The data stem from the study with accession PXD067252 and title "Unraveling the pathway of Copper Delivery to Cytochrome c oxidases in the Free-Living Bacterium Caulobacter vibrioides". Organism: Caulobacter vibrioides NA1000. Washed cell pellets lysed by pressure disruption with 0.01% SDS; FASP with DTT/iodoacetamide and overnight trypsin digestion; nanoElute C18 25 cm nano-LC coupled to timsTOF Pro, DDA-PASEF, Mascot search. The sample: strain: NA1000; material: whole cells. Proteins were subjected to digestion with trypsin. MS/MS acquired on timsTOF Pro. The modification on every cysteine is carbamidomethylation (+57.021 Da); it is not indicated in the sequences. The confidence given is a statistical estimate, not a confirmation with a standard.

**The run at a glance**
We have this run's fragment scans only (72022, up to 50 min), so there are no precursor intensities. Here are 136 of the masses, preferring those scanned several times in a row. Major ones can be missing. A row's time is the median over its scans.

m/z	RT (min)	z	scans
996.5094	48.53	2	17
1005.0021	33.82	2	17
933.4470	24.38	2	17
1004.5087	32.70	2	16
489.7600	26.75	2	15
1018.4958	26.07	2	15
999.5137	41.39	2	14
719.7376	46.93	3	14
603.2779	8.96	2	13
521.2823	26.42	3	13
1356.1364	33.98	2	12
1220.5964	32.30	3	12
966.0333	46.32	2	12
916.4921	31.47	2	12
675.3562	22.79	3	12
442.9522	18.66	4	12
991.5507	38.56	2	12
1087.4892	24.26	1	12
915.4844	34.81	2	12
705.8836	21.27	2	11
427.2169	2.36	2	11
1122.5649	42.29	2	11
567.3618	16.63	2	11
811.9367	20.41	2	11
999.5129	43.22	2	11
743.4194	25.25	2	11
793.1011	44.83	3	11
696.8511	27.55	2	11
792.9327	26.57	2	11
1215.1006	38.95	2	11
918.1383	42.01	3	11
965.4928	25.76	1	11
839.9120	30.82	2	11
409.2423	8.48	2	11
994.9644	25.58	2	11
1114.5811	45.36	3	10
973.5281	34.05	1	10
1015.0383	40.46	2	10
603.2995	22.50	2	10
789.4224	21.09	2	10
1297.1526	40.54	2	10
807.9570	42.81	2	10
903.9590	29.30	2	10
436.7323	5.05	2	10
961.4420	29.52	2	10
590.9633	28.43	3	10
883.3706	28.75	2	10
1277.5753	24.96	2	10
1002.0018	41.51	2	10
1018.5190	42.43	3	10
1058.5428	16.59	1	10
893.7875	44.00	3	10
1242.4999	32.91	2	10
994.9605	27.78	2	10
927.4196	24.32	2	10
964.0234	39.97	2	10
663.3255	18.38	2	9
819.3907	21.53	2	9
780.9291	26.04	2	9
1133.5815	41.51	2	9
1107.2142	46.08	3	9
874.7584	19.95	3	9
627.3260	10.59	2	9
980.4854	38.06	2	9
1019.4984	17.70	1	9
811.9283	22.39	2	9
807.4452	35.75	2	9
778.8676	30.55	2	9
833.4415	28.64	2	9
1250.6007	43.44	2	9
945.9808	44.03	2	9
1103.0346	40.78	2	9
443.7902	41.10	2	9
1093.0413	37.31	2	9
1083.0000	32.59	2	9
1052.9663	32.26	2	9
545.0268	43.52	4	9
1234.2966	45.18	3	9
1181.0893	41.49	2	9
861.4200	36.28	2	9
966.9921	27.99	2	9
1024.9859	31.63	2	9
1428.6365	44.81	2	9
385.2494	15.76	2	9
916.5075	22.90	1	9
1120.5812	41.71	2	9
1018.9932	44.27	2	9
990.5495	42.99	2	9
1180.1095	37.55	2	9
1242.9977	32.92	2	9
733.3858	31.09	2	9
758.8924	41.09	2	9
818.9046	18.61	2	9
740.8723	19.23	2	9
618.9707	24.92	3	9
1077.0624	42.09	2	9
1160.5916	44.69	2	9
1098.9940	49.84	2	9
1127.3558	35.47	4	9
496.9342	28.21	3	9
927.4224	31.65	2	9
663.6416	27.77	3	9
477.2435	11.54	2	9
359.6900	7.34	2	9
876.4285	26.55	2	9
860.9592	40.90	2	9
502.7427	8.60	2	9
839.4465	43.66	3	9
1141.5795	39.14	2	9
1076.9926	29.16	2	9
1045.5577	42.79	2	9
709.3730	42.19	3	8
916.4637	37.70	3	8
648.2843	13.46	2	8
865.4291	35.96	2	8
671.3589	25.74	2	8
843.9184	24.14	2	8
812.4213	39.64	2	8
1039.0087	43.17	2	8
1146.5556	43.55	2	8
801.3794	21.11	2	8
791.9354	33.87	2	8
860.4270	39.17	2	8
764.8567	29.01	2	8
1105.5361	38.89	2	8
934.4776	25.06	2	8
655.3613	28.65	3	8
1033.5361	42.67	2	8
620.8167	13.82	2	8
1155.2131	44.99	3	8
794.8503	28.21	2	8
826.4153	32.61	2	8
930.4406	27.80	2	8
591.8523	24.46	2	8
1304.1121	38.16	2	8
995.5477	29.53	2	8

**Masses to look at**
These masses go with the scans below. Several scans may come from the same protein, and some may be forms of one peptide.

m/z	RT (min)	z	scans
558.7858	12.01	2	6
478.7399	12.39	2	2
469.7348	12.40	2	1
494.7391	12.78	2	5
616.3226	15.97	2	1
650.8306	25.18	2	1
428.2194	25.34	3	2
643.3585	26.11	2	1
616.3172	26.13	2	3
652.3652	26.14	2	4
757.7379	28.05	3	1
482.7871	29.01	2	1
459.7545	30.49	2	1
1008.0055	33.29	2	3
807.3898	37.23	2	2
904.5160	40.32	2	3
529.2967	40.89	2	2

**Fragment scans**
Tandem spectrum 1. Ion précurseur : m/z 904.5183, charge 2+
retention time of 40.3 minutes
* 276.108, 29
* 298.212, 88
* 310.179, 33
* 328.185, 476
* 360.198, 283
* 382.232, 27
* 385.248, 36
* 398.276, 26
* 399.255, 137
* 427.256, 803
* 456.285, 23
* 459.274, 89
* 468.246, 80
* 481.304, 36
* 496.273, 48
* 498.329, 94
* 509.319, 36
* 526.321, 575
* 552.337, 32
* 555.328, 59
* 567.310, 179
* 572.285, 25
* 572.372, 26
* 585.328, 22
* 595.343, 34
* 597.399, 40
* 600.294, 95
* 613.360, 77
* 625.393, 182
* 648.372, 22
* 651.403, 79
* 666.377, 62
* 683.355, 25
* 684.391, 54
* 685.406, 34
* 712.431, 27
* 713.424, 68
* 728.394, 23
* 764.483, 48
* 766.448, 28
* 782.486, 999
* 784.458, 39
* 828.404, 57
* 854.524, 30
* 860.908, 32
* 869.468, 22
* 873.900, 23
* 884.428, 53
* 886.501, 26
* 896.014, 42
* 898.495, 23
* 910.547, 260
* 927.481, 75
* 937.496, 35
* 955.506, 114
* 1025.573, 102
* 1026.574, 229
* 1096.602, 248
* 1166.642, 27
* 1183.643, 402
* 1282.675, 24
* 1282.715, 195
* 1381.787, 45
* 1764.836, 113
Labelled peaks: 298.212 -> int VVV; 310.179 -> b3-H2O; 328.185 -> b3; 360.198 -> y3; 427.256 -> b4; 459.274 -> y4; 498.329 -> a5; 526.321 -> b5; 555.328 -> y5-NH3; 597.399 -> a6; 625.393 -> b6; 712.431 -> b7; 782.486 -> y7; 896.014 -> parent-NH3²⁺; 898.495 -> b9; 910.547 -> y9; 937.496 -> b10-H2O; 955.506 -> b10; 1025.573 -> y10; 1096.602 -> y11; 1183.643 -> y12; 1282.715 -> y13; 1381.787 -> y14
Candidate peptides: {"VVEVVVSADGAPLLVGQR": "99%"}

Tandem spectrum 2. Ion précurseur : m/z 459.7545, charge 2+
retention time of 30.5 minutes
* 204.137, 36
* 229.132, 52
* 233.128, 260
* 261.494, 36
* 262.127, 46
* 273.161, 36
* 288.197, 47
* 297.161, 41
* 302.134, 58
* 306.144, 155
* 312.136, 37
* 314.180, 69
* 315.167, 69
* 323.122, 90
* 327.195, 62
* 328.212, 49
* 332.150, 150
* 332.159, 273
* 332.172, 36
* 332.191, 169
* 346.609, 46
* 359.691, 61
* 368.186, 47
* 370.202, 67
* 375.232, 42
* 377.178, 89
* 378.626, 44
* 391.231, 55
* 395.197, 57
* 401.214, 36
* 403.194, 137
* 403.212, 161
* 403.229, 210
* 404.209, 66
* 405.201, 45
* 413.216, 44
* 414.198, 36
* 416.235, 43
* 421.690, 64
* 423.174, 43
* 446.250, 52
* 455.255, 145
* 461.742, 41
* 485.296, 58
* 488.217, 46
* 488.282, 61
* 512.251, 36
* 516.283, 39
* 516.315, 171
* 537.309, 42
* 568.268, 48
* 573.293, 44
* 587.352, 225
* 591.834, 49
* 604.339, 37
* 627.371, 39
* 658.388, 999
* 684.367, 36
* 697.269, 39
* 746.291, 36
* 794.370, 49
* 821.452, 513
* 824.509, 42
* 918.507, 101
Labelled peaks: 204.137 -> y2; 233.128 -> a2; 306.144 -> int YAA; 314.180 -> y3-H2O; 315.167 -> y3-NH3; 332.159 -> b3; 332.191 -> y3; 403.194 -> b4; 403.229 -> y4; 516.283 -> b5; 516.315 -> y5; 587.352 -> y6; 658.388 -> y7; 821.452 -> y8; 918.507 -> parent
Candidate peptides: {"PYAAIAQGK": "99%"}

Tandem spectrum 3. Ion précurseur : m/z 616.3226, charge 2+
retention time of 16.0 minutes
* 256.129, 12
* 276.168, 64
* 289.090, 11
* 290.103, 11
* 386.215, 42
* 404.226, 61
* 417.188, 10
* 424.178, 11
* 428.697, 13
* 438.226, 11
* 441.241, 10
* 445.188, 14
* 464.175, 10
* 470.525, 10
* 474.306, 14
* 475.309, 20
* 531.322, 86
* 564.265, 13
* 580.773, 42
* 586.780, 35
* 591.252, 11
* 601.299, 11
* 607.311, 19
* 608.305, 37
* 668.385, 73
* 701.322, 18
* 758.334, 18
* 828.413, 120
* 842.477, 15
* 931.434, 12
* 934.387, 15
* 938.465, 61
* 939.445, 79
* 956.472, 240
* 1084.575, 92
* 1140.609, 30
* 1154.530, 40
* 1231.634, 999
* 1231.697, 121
Labelled peaks: 276.168 -> b2; 386.215 -> b3-H2O; 404.226 -> b3; 417.188 -> int KQC; 474.306 -> y4; 531.322 -> y5; 564.265 -> b4; 607.311 -> parent-H2O²⁺; 668.385 -> y6; 701.322 -> b5; 758.334 -> b6; 828.413 -> y7; 938.465 -> y8-H2O; 939.445 -> y8-NH3; 956.472 -> y8; 1084.575 -> y9; 1231.634 -> parent
Candidate peptides: {"FKQCHGSLVR": "99%"}

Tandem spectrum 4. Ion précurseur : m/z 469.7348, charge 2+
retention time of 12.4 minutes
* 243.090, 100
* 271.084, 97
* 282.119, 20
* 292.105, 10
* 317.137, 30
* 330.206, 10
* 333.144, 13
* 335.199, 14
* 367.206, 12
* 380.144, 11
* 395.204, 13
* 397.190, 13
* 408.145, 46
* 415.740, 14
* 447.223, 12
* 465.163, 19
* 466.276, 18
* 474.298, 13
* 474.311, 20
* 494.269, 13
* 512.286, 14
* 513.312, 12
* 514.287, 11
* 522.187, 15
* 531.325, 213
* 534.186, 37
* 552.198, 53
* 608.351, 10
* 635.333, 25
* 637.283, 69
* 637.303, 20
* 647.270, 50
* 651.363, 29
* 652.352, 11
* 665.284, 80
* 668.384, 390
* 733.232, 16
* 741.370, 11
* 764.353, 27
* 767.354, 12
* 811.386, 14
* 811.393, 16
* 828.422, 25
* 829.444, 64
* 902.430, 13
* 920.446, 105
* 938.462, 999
Labelled peaks: none
Candidate peptides: no peptide assigned

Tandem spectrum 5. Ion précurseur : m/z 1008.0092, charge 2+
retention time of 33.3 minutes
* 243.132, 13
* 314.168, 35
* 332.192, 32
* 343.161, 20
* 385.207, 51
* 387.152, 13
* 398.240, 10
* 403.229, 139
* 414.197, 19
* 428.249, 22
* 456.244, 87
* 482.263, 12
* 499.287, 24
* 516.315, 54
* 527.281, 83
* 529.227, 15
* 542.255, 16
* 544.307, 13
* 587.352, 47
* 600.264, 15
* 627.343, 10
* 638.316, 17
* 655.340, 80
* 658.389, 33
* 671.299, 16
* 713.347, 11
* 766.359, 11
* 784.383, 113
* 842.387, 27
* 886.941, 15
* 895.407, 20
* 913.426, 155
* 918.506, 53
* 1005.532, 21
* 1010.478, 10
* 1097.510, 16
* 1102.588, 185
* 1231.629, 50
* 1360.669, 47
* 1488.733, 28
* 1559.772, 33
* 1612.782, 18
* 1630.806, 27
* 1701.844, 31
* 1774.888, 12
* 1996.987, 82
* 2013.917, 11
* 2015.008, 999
Relative to scan 2, the neutral mass is about 1096.51 Da heavier. Shared peaks include scan 2's y3, y4, y5, y6 and y7. Shifted by that mass: scan 2's b5 to 1612.782 (b16 here).
Labelled peaks: 243.132 -> b2; 314.168 -> b3; 332.192 -> y3; 343.161 -> int EAAA; 385.207 -> b4; 387.152 -> int QEE; 403.229 -> y4; 428.249 -> a5; 456.244 -> b5; 499.287 -> y5-NH3; 516.315 -> y5; 527.281 -> b6; 587.352 -> y6; 627.343 -> a7; 638.316 -> b7-NH3; 655.340 -> b7; 658.389 -> y7; 784.383 -> b8; 886.941 -> y18²⁺; 895.407 -> b9-H2O; 913.426 -> b9; 918.506 -> y9; 1005.532 -> y10; 1010.478 -> b10; 1097.510 -> b11; 1102.588 -> y11; 1231.629 -> y12; 1360.669 -> y13; 1488.733 -> y14; 1559.772 -> y15; 1612.782 -> b16; 1630.806 -> y16; 1701.844 -> y17; 2015.008 -> parent
Candidate peptides: {"LEAAAAQEEPSPYAAIAQGK": "99%"}

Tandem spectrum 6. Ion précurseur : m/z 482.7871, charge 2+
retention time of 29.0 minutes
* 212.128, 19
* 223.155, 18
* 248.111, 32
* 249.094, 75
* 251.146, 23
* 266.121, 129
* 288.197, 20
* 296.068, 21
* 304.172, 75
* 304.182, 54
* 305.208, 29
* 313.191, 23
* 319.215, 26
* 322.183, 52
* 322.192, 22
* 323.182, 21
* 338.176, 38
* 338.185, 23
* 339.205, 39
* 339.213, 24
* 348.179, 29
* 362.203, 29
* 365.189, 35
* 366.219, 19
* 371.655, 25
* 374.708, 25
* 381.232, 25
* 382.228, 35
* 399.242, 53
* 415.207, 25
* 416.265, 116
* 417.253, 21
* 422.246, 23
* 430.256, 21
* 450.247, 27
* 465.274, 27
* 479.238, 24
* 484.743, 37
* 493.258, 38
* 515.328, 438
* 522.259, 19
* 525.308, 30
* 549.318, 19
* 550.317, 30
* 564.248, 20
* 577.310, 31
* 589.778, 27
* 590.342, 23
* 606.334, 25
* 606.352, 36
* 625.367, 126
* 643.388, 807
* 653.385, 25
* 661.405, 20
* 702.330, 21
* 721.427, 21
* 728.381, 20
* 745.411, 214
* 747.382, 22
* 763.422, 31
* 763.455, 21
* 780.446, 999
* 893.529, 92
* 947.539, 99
Labelled peaks: 304.172 -> b3-H2O; 322.183 -> b3; 322.192 -> y5²⁺; 399.242 -> y3-NH3; 416.265 -> y3; 450.247 -> b4; 515.328 -> y4; 549.318 -> b5; 643.388 -> y5; 763.422 -> y6-NH3; 780.446 -> y6; 893.529 -> y7
Candidate peptides: {"ALHQVQLR": "99%"}

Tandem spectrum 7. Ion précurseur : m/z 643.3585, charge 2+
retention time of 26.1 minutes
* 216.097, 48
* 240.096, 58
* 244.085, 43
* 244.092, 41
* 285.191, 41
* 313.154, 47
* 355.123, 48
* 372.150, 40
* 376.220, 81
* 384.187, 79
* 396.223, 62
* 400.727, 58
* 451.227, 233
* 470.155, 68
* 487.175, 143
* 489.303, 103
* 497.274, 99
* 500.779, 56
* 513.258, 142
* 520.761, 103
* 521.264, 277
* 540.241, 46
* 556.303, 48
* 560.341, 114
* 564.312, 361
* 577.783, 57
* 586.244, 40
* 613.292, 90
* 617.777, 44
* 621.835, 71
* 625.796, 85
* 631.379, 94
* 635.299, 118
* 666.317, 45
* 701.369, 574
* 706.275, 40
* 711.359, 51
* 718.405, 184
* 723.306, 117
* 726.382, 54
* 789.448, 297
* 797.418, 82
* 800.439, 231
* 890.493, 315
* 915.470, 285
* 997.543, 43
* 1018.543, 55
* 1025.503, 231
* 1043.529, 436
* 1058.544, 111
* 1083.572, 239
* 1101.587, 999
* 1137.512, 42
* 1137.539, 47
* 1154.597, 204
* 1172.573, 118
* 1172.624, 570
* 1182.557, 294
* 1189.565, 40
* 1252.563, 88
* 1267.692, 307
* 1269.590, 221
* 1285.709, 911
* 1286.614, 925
Labelled peaks: 376.220 -> y4; 384.187 -> int AT[-18.0106]QT; 396.223 -> b4; 489.303 -> y5; 497.274 -> b5; 500.779 -> y11-H2O²⁺; 560.341 -> y6; 631.379 -> y7; 718.405 -> y8; 726.382 -> b8; 789.448 -> y9; 797.418 -> b9; 890.493 -> y10; 1018.543 -> y11; 1083.572 -> y12-H2O; 1101.587 -> y12; 1154.597 -> y13-H2O; 1172.624 -> y13; 1285.709 -> parent
Candidate peptides: {"LAT[-18.0106]QTASAALASAK": "90%"}

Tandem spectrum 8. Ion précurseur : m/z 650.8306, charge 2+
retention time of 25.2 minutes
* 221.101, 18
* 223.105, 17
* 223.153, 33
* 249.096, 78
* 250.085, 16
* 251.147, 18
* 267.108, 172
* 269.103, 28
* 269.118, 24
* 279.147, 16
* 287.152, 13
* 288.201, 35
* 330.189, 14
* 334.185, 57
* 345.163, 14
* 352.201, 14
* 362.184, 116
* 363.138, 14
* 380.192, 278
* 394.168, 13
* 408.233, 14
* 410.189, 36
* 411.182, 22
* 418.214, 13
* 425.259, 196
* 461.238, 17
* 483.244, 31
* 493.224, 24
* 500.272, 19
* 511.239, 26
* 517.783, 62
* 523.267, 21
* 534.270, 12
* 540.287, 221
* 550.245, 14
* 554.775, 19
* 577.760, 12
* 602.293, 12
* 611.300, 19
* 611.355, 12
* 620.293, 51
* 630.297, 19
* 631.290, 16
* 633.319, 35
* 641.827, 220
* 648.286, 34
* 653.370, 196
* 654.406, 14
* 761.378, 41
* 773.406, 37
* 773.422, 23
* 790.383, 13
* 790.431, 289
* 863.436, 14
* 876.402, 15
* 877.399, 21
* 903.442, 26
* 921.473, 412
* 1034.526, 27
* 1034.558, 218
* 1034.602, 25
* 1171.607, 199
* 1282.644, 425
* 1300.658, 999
Labelled peaks: 249.096 -> b2-H2O; 267.108 -> b2; 288.201 -> y2; 352.201 -> a3; 362.184 -> b3-H2O; 380.192 -> b3; 408.233 -> y3-NH3; 425.259 -> y3; 461.238 -> y7²⁺; 493.224 -> b4-H2O; 511.239 -> b4; 517.783 -> y8²⁺; 523.267 -> y4-NH3; 540.287 -> y4; 554.775 -> b9-H2O²⁺; 620.293 -> a5; 641.827 -> parent-H2O²⁺; 648.286 -> b5; 653.370 -> y5; 761.378 -> b6; 773.406 -> y6-NH3; 790.431 -> y6; 876.402 -> b7; 921.473 -> y7; 1034.558 -> y8; 1171.607 -> y9; 1300.658 -> parent
Candidate peptides: {"EHLMHLDHLR": "99%"}

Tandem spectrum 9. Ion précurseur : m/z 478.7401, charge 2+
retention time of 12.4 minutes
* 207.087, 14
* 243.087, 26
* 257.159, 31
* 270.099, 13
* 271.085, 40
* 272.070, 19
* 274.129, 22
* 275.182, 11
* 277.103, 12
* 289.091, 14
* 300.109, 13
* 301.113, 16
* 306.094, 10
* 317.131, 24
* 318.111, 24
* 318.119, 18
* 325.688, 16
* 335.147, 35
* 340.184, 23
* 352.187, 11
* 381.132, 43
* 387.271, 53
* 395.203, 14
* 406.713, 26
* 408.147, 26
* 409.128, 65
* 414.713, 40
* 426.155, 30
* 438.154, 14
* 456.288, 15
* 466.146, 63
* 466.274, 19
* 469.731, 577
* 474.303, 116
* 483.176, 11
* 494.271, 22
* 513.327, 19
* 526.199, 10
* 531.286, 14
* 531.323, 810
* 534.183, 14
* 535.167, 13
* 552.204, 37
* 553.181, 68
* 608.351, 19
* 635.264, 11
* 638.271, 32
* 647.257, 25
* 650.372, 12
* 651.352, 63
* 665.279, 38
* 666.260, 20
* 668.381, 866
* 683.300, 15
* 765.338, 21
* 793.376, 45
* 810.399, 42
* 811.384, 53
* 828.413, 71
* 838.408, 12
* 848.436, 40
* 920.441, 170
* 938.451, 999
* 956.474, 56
Against scan 3, the neutral mass is about 275.16 Da lighter. Recurring here: scan 3's y4, y5, y6 and y7. Shifted by that mass: that scan's b5 to 426.155 (b3 here), b6 to 483.176 (b4 here).
Labelled peaks: 257.159 -> y2-NH3; 271.085 -> b2-H2O; 272.070 -> b2-NH3; 325.688 -> y6-H2O²⁺; 387.271 -> y3; 395.203 -> int HGSL; 408.147 -> b3-H2O; 409.128 -> b3-NH3; 414.713 -> y7²⁺; 426.155 -> b3; 456.288 -> y4-H2O; 466.146 -> b4-NH3; 469.731 -> parent-H2O²⁺; 474.303 -> y4; 483.176 -> b4; 531.323 -> y5; 553.181 -> b5-NH3; 650.372 -> y6-H2O; 651.352 -> y6-NH3; 665.279 -> b6-H2O; 666.260 -> b6-NH3; 668.381 -> y6; 765.338 -> b7-NH3; 810.399 -> y7-H2O; 811.384 -> y7-NH3; 828.413 -> y7; 956.474 -> parent
Candidate peptides: {"QCHGSLVR": "99%"}

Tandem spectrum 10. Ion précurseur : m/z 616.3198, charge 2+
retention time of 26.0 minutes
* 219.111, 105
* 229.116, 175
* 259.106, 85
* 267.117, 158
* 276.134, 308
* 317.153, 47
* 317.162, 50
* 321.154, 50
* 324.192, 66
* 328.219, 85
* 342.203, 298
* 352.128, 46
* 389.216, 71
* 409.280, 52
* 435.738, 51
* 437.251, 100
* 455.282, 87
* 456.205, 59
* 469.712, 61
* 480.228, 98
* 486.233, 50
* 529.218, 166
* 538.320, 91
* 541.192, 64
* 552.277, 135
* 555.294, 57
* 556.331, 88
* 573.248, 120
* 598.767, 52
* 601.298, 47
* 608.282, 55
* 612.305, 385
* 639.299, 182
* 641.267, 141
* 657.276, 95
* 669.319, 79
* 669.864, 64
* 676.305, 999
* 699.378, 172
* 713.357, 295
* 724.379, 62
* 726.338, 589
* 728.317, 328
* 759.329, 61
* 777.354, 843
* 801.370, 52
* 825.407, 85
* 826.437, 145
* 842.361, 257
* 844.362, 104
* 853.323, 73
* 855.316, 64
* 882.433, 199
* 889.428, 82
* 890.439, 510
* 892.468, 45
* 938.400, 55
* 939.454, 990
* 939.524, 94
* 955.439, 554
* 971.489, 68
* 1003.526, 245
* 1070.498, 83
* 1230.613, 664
Labelled peaks: 229.116 -> b2; 324.192 -> b3-H2O; 328.219 -> int IIT; 342.203 -> b3; 455.282 -> b4; 456.205 -> int TPEQ; 538.320 -> b5-H2O; 556.331 -> b5; 612.305 -> y5-CH4SO; 676.305 -> y5; 713.357 -> y6-CH4SO; 777.354 -> y6; 826.437 -> y7-CH4SO; 890.439 -> y7; 892.468 -> b8-H2O; 939.524 -> y8-CH4SO; 1003.526 -> y8
Candidate peptides: {"EVIITPEQM[+15.9949]R": "90%"}
Likely also present: YMGGVSSDVYR [z=2] - 437.251 -> y3; 552.277 -> y4; 726.338 -> y6; 825.407 -> y7; 882.433 -> y8; 939.454 -> y9

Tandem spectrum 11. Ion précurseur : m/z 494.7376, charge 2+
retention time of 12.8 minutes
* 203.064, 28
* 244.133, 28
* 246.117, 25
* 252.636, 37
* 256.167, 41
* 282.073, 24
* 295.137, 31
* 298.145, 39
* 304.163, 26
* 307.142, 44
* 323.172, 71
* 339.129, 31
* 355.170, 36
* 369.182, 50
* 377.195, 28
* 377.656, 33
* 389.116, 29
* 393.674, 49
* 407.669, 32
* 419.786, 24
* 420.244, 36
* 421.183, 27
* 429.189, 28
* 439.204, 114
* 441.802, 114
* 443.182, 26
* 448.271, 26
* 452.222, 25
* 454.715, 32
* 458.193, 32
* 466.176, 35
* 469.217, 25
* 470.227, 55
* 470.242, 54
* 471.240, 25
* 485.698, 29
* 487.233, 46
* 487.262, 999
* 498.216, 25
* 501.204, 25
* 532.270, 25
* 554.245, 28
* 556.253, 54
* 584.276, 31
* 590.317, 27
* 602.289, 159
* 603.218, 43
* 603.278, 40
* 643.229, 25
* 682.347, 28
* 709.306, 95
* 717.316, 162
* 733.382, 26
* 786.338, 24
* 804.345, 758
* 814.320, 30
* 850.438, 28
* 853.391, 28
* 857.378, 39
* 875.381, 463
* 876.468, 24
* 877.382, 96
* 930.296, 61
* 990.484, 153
Labelled peaks: 203.064 -> int SD; 244.133 -> y4²⁺; 369.182 -> b4-H2O; 393.674 -> y7-H2O²⁺; 429.189 -> y8-H2O²⁺; 487.262 -> y4; 584.276 -> y5-H2O; 602.289 -> y5; 717.316 -> y6; 786.338 -> y7-H2O; 804.345 -> y7; 857.378 -> y8-H2O; 875.381 -> y8
Candidate peptides: {"LASDDPSQR": "99%"}

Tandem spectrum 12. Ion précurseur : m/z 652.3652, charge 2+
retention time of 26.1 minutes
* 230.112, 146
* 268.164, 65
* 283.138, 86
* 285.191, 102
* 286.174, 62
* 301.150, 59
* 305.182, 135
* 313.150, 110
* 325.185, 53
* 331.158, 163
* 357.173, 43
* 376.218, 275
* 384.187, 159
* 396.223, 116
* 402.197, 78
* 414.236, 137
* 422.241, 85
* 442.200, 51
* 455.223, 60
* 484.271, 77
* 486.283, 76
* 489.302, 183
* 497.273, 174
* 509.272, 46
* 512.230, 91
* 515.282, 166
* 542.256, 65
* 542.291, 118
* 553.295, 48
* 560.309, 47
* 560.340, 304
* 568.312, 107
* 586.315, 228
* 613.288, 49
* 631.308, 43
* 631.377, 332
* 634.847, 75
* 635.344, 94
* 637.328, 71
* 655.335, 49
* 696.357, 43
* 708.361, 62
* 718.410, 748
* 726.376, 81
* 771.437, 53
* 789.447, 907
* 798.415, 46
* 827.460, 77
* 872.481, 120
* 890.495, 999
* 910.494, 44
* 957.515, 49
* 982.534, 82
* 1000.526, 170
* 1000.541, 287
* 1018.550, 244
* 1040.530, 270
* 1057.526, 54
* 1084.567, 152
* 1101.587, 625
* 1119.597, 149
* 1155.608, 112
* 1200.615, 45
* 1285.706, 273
Against scan 7, the neutral mass is about 18.01 Da heavier. The peaks in common include that scan's y4, y5, y6, y7, y8, y9, y10 and y11. Shifted by that mass: that scan's b4 to 414.236, b5 to 515.282, y12 to 1119.597.
Labelled peaks: 230.112 -> int TQ; 268.164 -> b3-H2O; 283.138 -> int ATQ-H2O; 286.174 -> b3; 301.150 -> int ATQ; 305.182 -> y3; 313.150 -> int TQT-H2O; 331.158 -> int TQT; 376.218 -> y4; 396.223 -> b4-H2O; 402.197 -> int ATQT; 414.236 -> b4; 489.302 -> y5; 497.273 -> b5-H2O; 515.282 -> b5; 560.309 -> y12²⁺; 560.340 -> y6; 568.312 -> b6-H2O; 586.315 -> b6; 631.377 -> y7; 655.335 -> b7-H2O; 718.410 -> y8; 726.376 -> b8-H2O; 771.437 -> y9-H2O; 789.447 -> y9; 872.481 -> y10-H2O; 890.495 -> y10; 910.494 -> b10-H2O; 1000.541 -> y11-H2O; 1018.550 -> y11; 1101.587 -> y12-H2O; 1119.597 -> y12
Candidate peptides: {"LATQTASAALASAK": "99%"}

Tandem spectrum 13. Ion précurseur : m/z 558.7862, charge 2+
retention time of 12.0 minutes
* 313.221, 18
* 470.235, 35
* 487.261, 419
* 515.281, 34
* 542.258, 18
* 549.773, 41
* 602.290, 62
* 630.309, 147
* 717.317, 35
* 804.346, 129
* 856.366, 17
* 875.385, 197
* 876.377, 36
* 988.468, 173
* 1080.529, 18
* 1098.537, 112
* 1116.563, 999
Compared with scan 11, this peptide measures about 128.10 Da heavier. Recurring here: scan 11's y4, y5, y6, y7 and y8.
Labelled peaks: 313.221 -> b3; 470.235 -> y4-NH3; 487.261 -> y4; 515.281 -> b5; 602.290 -> y5; 630.309 -> b6; 717.317 -> y6; 804.346 -> y7; 875.385 -> y8; 988.468 -> y9; 1116.563 -> parent
Candidate peptides: {"KLASDDPSQR": "99%"}

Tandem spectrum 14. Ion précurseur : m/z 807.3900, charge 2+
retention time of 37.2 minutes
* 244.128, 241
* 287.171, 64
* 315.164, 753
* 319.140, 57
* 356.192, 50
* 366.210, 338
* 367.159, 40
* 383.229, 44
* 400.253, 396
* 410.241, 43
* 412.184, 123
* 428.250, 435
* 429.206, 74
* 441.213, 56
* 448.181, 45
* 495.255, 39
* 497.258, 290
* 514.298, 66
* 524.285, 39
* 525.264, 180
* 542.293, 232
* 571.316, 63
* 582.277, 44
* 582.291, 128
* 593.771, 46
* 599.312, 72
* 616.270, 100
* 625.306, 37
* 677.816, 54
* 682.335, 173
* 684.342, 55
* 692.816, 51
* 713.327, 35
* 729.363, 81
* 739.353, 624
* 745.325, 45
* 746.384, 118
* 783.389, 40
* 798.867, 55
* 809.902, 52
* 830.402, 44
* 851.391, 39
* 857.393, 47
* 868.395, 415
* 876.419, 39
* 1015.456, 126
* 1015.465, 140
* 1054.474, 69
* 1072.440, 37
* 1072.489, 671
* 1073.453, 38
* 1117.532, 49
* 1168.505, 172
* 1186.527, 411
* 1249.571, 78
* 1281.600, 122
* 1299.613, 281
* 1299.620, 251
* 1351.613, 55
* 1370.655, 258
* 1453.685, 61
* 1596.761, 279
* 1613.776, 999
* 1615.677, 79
Labelled peaks: none
Candidate peptides: no reliable match

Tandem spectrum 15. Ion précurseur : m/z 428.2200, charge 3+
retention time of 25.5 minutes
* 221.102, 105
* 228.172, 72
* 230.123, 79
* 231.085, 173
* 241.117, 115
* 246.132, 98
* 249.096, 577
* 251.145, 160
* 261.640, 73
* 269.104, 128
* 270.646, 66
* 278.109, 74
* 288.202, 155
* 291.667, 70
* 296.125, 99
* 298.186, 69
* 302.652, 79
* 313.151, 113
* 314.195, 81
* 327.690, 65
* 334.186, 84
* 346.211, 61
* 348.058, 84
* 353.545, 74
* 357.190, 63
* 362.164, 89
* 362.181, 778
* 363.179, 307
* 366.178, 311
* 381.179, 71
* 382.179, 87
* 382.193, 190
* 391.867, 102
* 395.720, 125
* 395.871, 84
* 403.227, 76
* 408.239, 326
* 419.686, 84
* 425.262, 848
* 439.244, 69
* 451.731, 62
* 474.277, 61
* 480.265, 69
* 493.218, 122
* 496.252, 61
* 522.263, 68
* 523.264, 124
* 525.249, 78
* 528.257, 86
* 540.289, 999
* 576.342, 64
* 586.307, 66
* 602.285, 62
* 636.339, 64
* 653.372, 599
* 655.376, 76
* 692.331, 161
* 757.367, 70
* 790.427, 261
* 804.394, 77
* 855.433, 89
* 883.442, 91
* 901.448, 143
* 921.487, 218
Compared with scan 8, this peptide measures about 18.01 Da lighter. Recurring here: that scan's y2, y3, y4, y5, y6 and y7. Shifted by that mass: that scan's b2 to 249.096, b3 to 362.181, b4 to 493.218.
Labelled peaks: 221.102 -> a2; 231.085 -> b2-H2O; 249.096 -> b2; 261.640 -> y4-H2O²⁺; 269.104 -> int MH; 270.646 -> y4²⁺; 288.202 -> y2; 334.186 -> a3; 362.181 -> b3; 363.179 -> b6-H2O²⁺; 366.178 -> int HLD; 395.720 -> y6²⁺; 408.239 -> y3-NH3; 425.262 -> y3; 493.218 -> b4; 523.264 -> y4-NH3; 540.289 -> y4; 586.307 -> y9²⁺; 636.339 -> y5-NH3; 653.372 -> y5; 790.427 -> y6; 921.487 -> y7
Candidate peptides: {"[-18.0106]-EHLMHLDHLR": "90%"}

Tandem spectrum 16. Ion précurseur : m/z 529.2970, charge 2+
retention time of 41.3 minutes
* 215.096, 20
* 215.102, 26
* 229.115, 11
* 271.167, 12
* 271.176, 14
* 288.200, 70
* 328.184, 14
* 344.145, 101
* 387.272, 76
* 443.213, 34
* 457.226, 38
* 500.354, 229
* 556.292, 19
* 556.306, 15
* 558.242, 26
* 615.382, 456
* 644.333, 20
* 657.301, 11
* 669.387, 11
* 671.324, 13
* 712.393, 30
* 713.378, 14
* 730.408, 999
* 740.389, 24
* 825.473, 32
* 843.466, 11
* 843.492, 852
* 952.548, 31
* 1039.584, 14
Labelled peaks: 215.102 -> b2; 271.176 -> y2-NH3; 288.200 -> y2; 328.184 -> b3; 344.145 -> int IDD; 387.272 -> y3; 443.213 -> b4; 457.226 -> int IDDL; 500.354 -> y4; 558.242 -> b5; 615.382 -> y5; 671.324 -> b6; 712.393 -> y6-H2O; 713.378 -> y6-NH3; 730.408 -> y6; 825.473 -> y7-H2O; 843.492 -> y7
Candidate peptides: {"DVIDDLVLR": "99%"}

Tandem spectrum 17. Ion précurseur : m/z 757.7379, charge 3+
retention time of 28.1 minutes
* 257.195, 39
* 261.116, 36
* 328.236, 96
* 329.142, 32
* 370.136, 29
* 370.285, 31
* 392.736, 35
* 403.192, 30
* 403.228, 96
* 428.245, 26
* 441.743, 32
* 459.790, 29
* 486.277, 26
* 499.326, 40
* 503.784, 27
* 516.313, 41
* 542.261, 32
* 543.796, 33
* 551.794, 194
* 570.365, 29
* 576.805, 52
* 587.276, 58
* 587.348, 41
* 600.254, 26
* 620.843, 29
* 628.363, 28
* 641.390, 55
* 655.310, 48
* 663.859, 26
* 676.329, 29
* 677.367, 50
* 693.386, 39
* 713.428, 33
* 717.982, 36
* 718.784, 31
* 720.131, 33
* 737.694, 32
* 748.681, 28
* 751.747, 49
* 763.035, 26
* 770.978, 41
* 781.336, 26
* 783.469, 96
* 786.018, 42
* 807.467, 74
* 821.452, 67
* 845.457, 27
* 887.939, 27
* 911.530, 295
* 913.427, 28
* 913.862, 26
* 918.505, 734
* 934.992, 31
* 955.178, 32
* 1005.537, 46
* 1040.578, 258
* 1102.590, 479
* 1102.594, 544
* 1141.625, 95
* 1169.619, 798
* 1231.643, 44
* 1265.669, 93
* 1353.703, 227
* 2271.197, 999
Against scan 5, this peptide measures about 256.19 Da heavier. Recurring here: that scan's y4, y5, y6, y9, y10, y11 and y12. Moved by the same mass: that scan's b2 to 499.326 (b4 here), b3 to 570.365 (b5 here), b4 to 641.390 (b6 here), b6 to 783.469 (b8 here), b7 to 911.530 (b9 here).
Labelled peaks: 257.195 -> b2; 370.285 -> b3; 403.228 -> y4; 499.326 -> b4; 516.313 -> y5; 551.794 -> y11²⁺; 570.365 -> b5; 576.805 -> b11-NH3²⁺; 587.348 -> y6; 641.390 -> b6; 677.367 -> b13²⁺; 751.747 -> parent-H2O³⁺; 783.469 -> b8; 821.452 -> y8; 911.530 -> b9; 918.505 -> y9; 934.992 -> b18²⁺; 1005.537 -> y10; 1040.578 -> b10; 1102.590 -> y11; 1141.625 -> a11; 1169.619 -> b11; 1231.643 -> y12; 1353.703 -> b13; 2271.197 -> parent
Candidate peptides: {"KKLEAAAAQEEPSPYAAIAQGK": "99%"}

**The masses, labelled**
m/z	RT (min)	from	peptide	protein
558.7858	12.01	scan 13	KLASDDPSQR	Multidrug resistance efflux pump (A0A0H3CA08)
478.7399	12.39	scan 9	QCHGSLVR	secA
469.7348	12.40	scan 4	no label	-
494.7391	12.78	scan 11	LASDDPSQR	Multidrug resistance efflux pump (A0A0H3CA08)
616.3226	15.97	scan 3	FKQCHGSLVR	secA
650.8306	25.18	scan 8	EHLMHLDHLR	secA
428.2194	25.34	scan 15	[-18.0106]-EHLMHLDHLR	secA
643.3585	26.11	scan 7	LAT[-18.0106]QTASAALASAK	Multidrug resistance efflux pump (A0A0H3CA08)
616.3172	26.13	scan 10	EVIITPEQM[+15.9949]R	secA
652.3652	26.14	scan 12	LATQTASAALASAK	Multidrug resistance efflux pump (A0A0H3CA08)
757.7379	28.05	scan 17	KKLEAAAAQEEPSPYAAIAQGK	Multidrug resistance efflux pump (A0A0H3CA08)
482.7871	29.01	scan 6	ALHQVQLR	Multidrug resistance efflux pump (A0A0H3CA08)
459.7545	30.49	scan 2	PYAAIAQGK	Multidrug resistance efflux pump (A0A0H3CA08)
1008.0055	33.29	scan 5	LEAAAAQEEPSPYAAIAQGK	Multidrug resistance efflux pump (A0A0H3CA08)
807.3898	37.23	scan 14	no label	-
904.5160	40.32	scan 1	VVEVVVSADGAPLLVGQR	Multidrug resistance efflux pump (A0A0H3CA08)
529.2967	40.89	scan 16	DVIDDLVLR	secA

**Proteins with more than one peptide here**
- Scans 1, 2, 5, 6, 7, 11, 12, 13 and 17: 8 peptides of Multidrug resistance efflux pump (CCNA_02174, A0A0H3CA08). These scans cover residues 36-57, 102-115, 119-126, 272-281 and 286-303 of its 334 residues.
- Scans 3, 8, 9, 10, 15 and 16: 5 peptides of Protein translocase subunit SecA (secA, B8H392). These scans cover residues 694-702, 762-771, 788-797 and 914-923 of its 923 residues.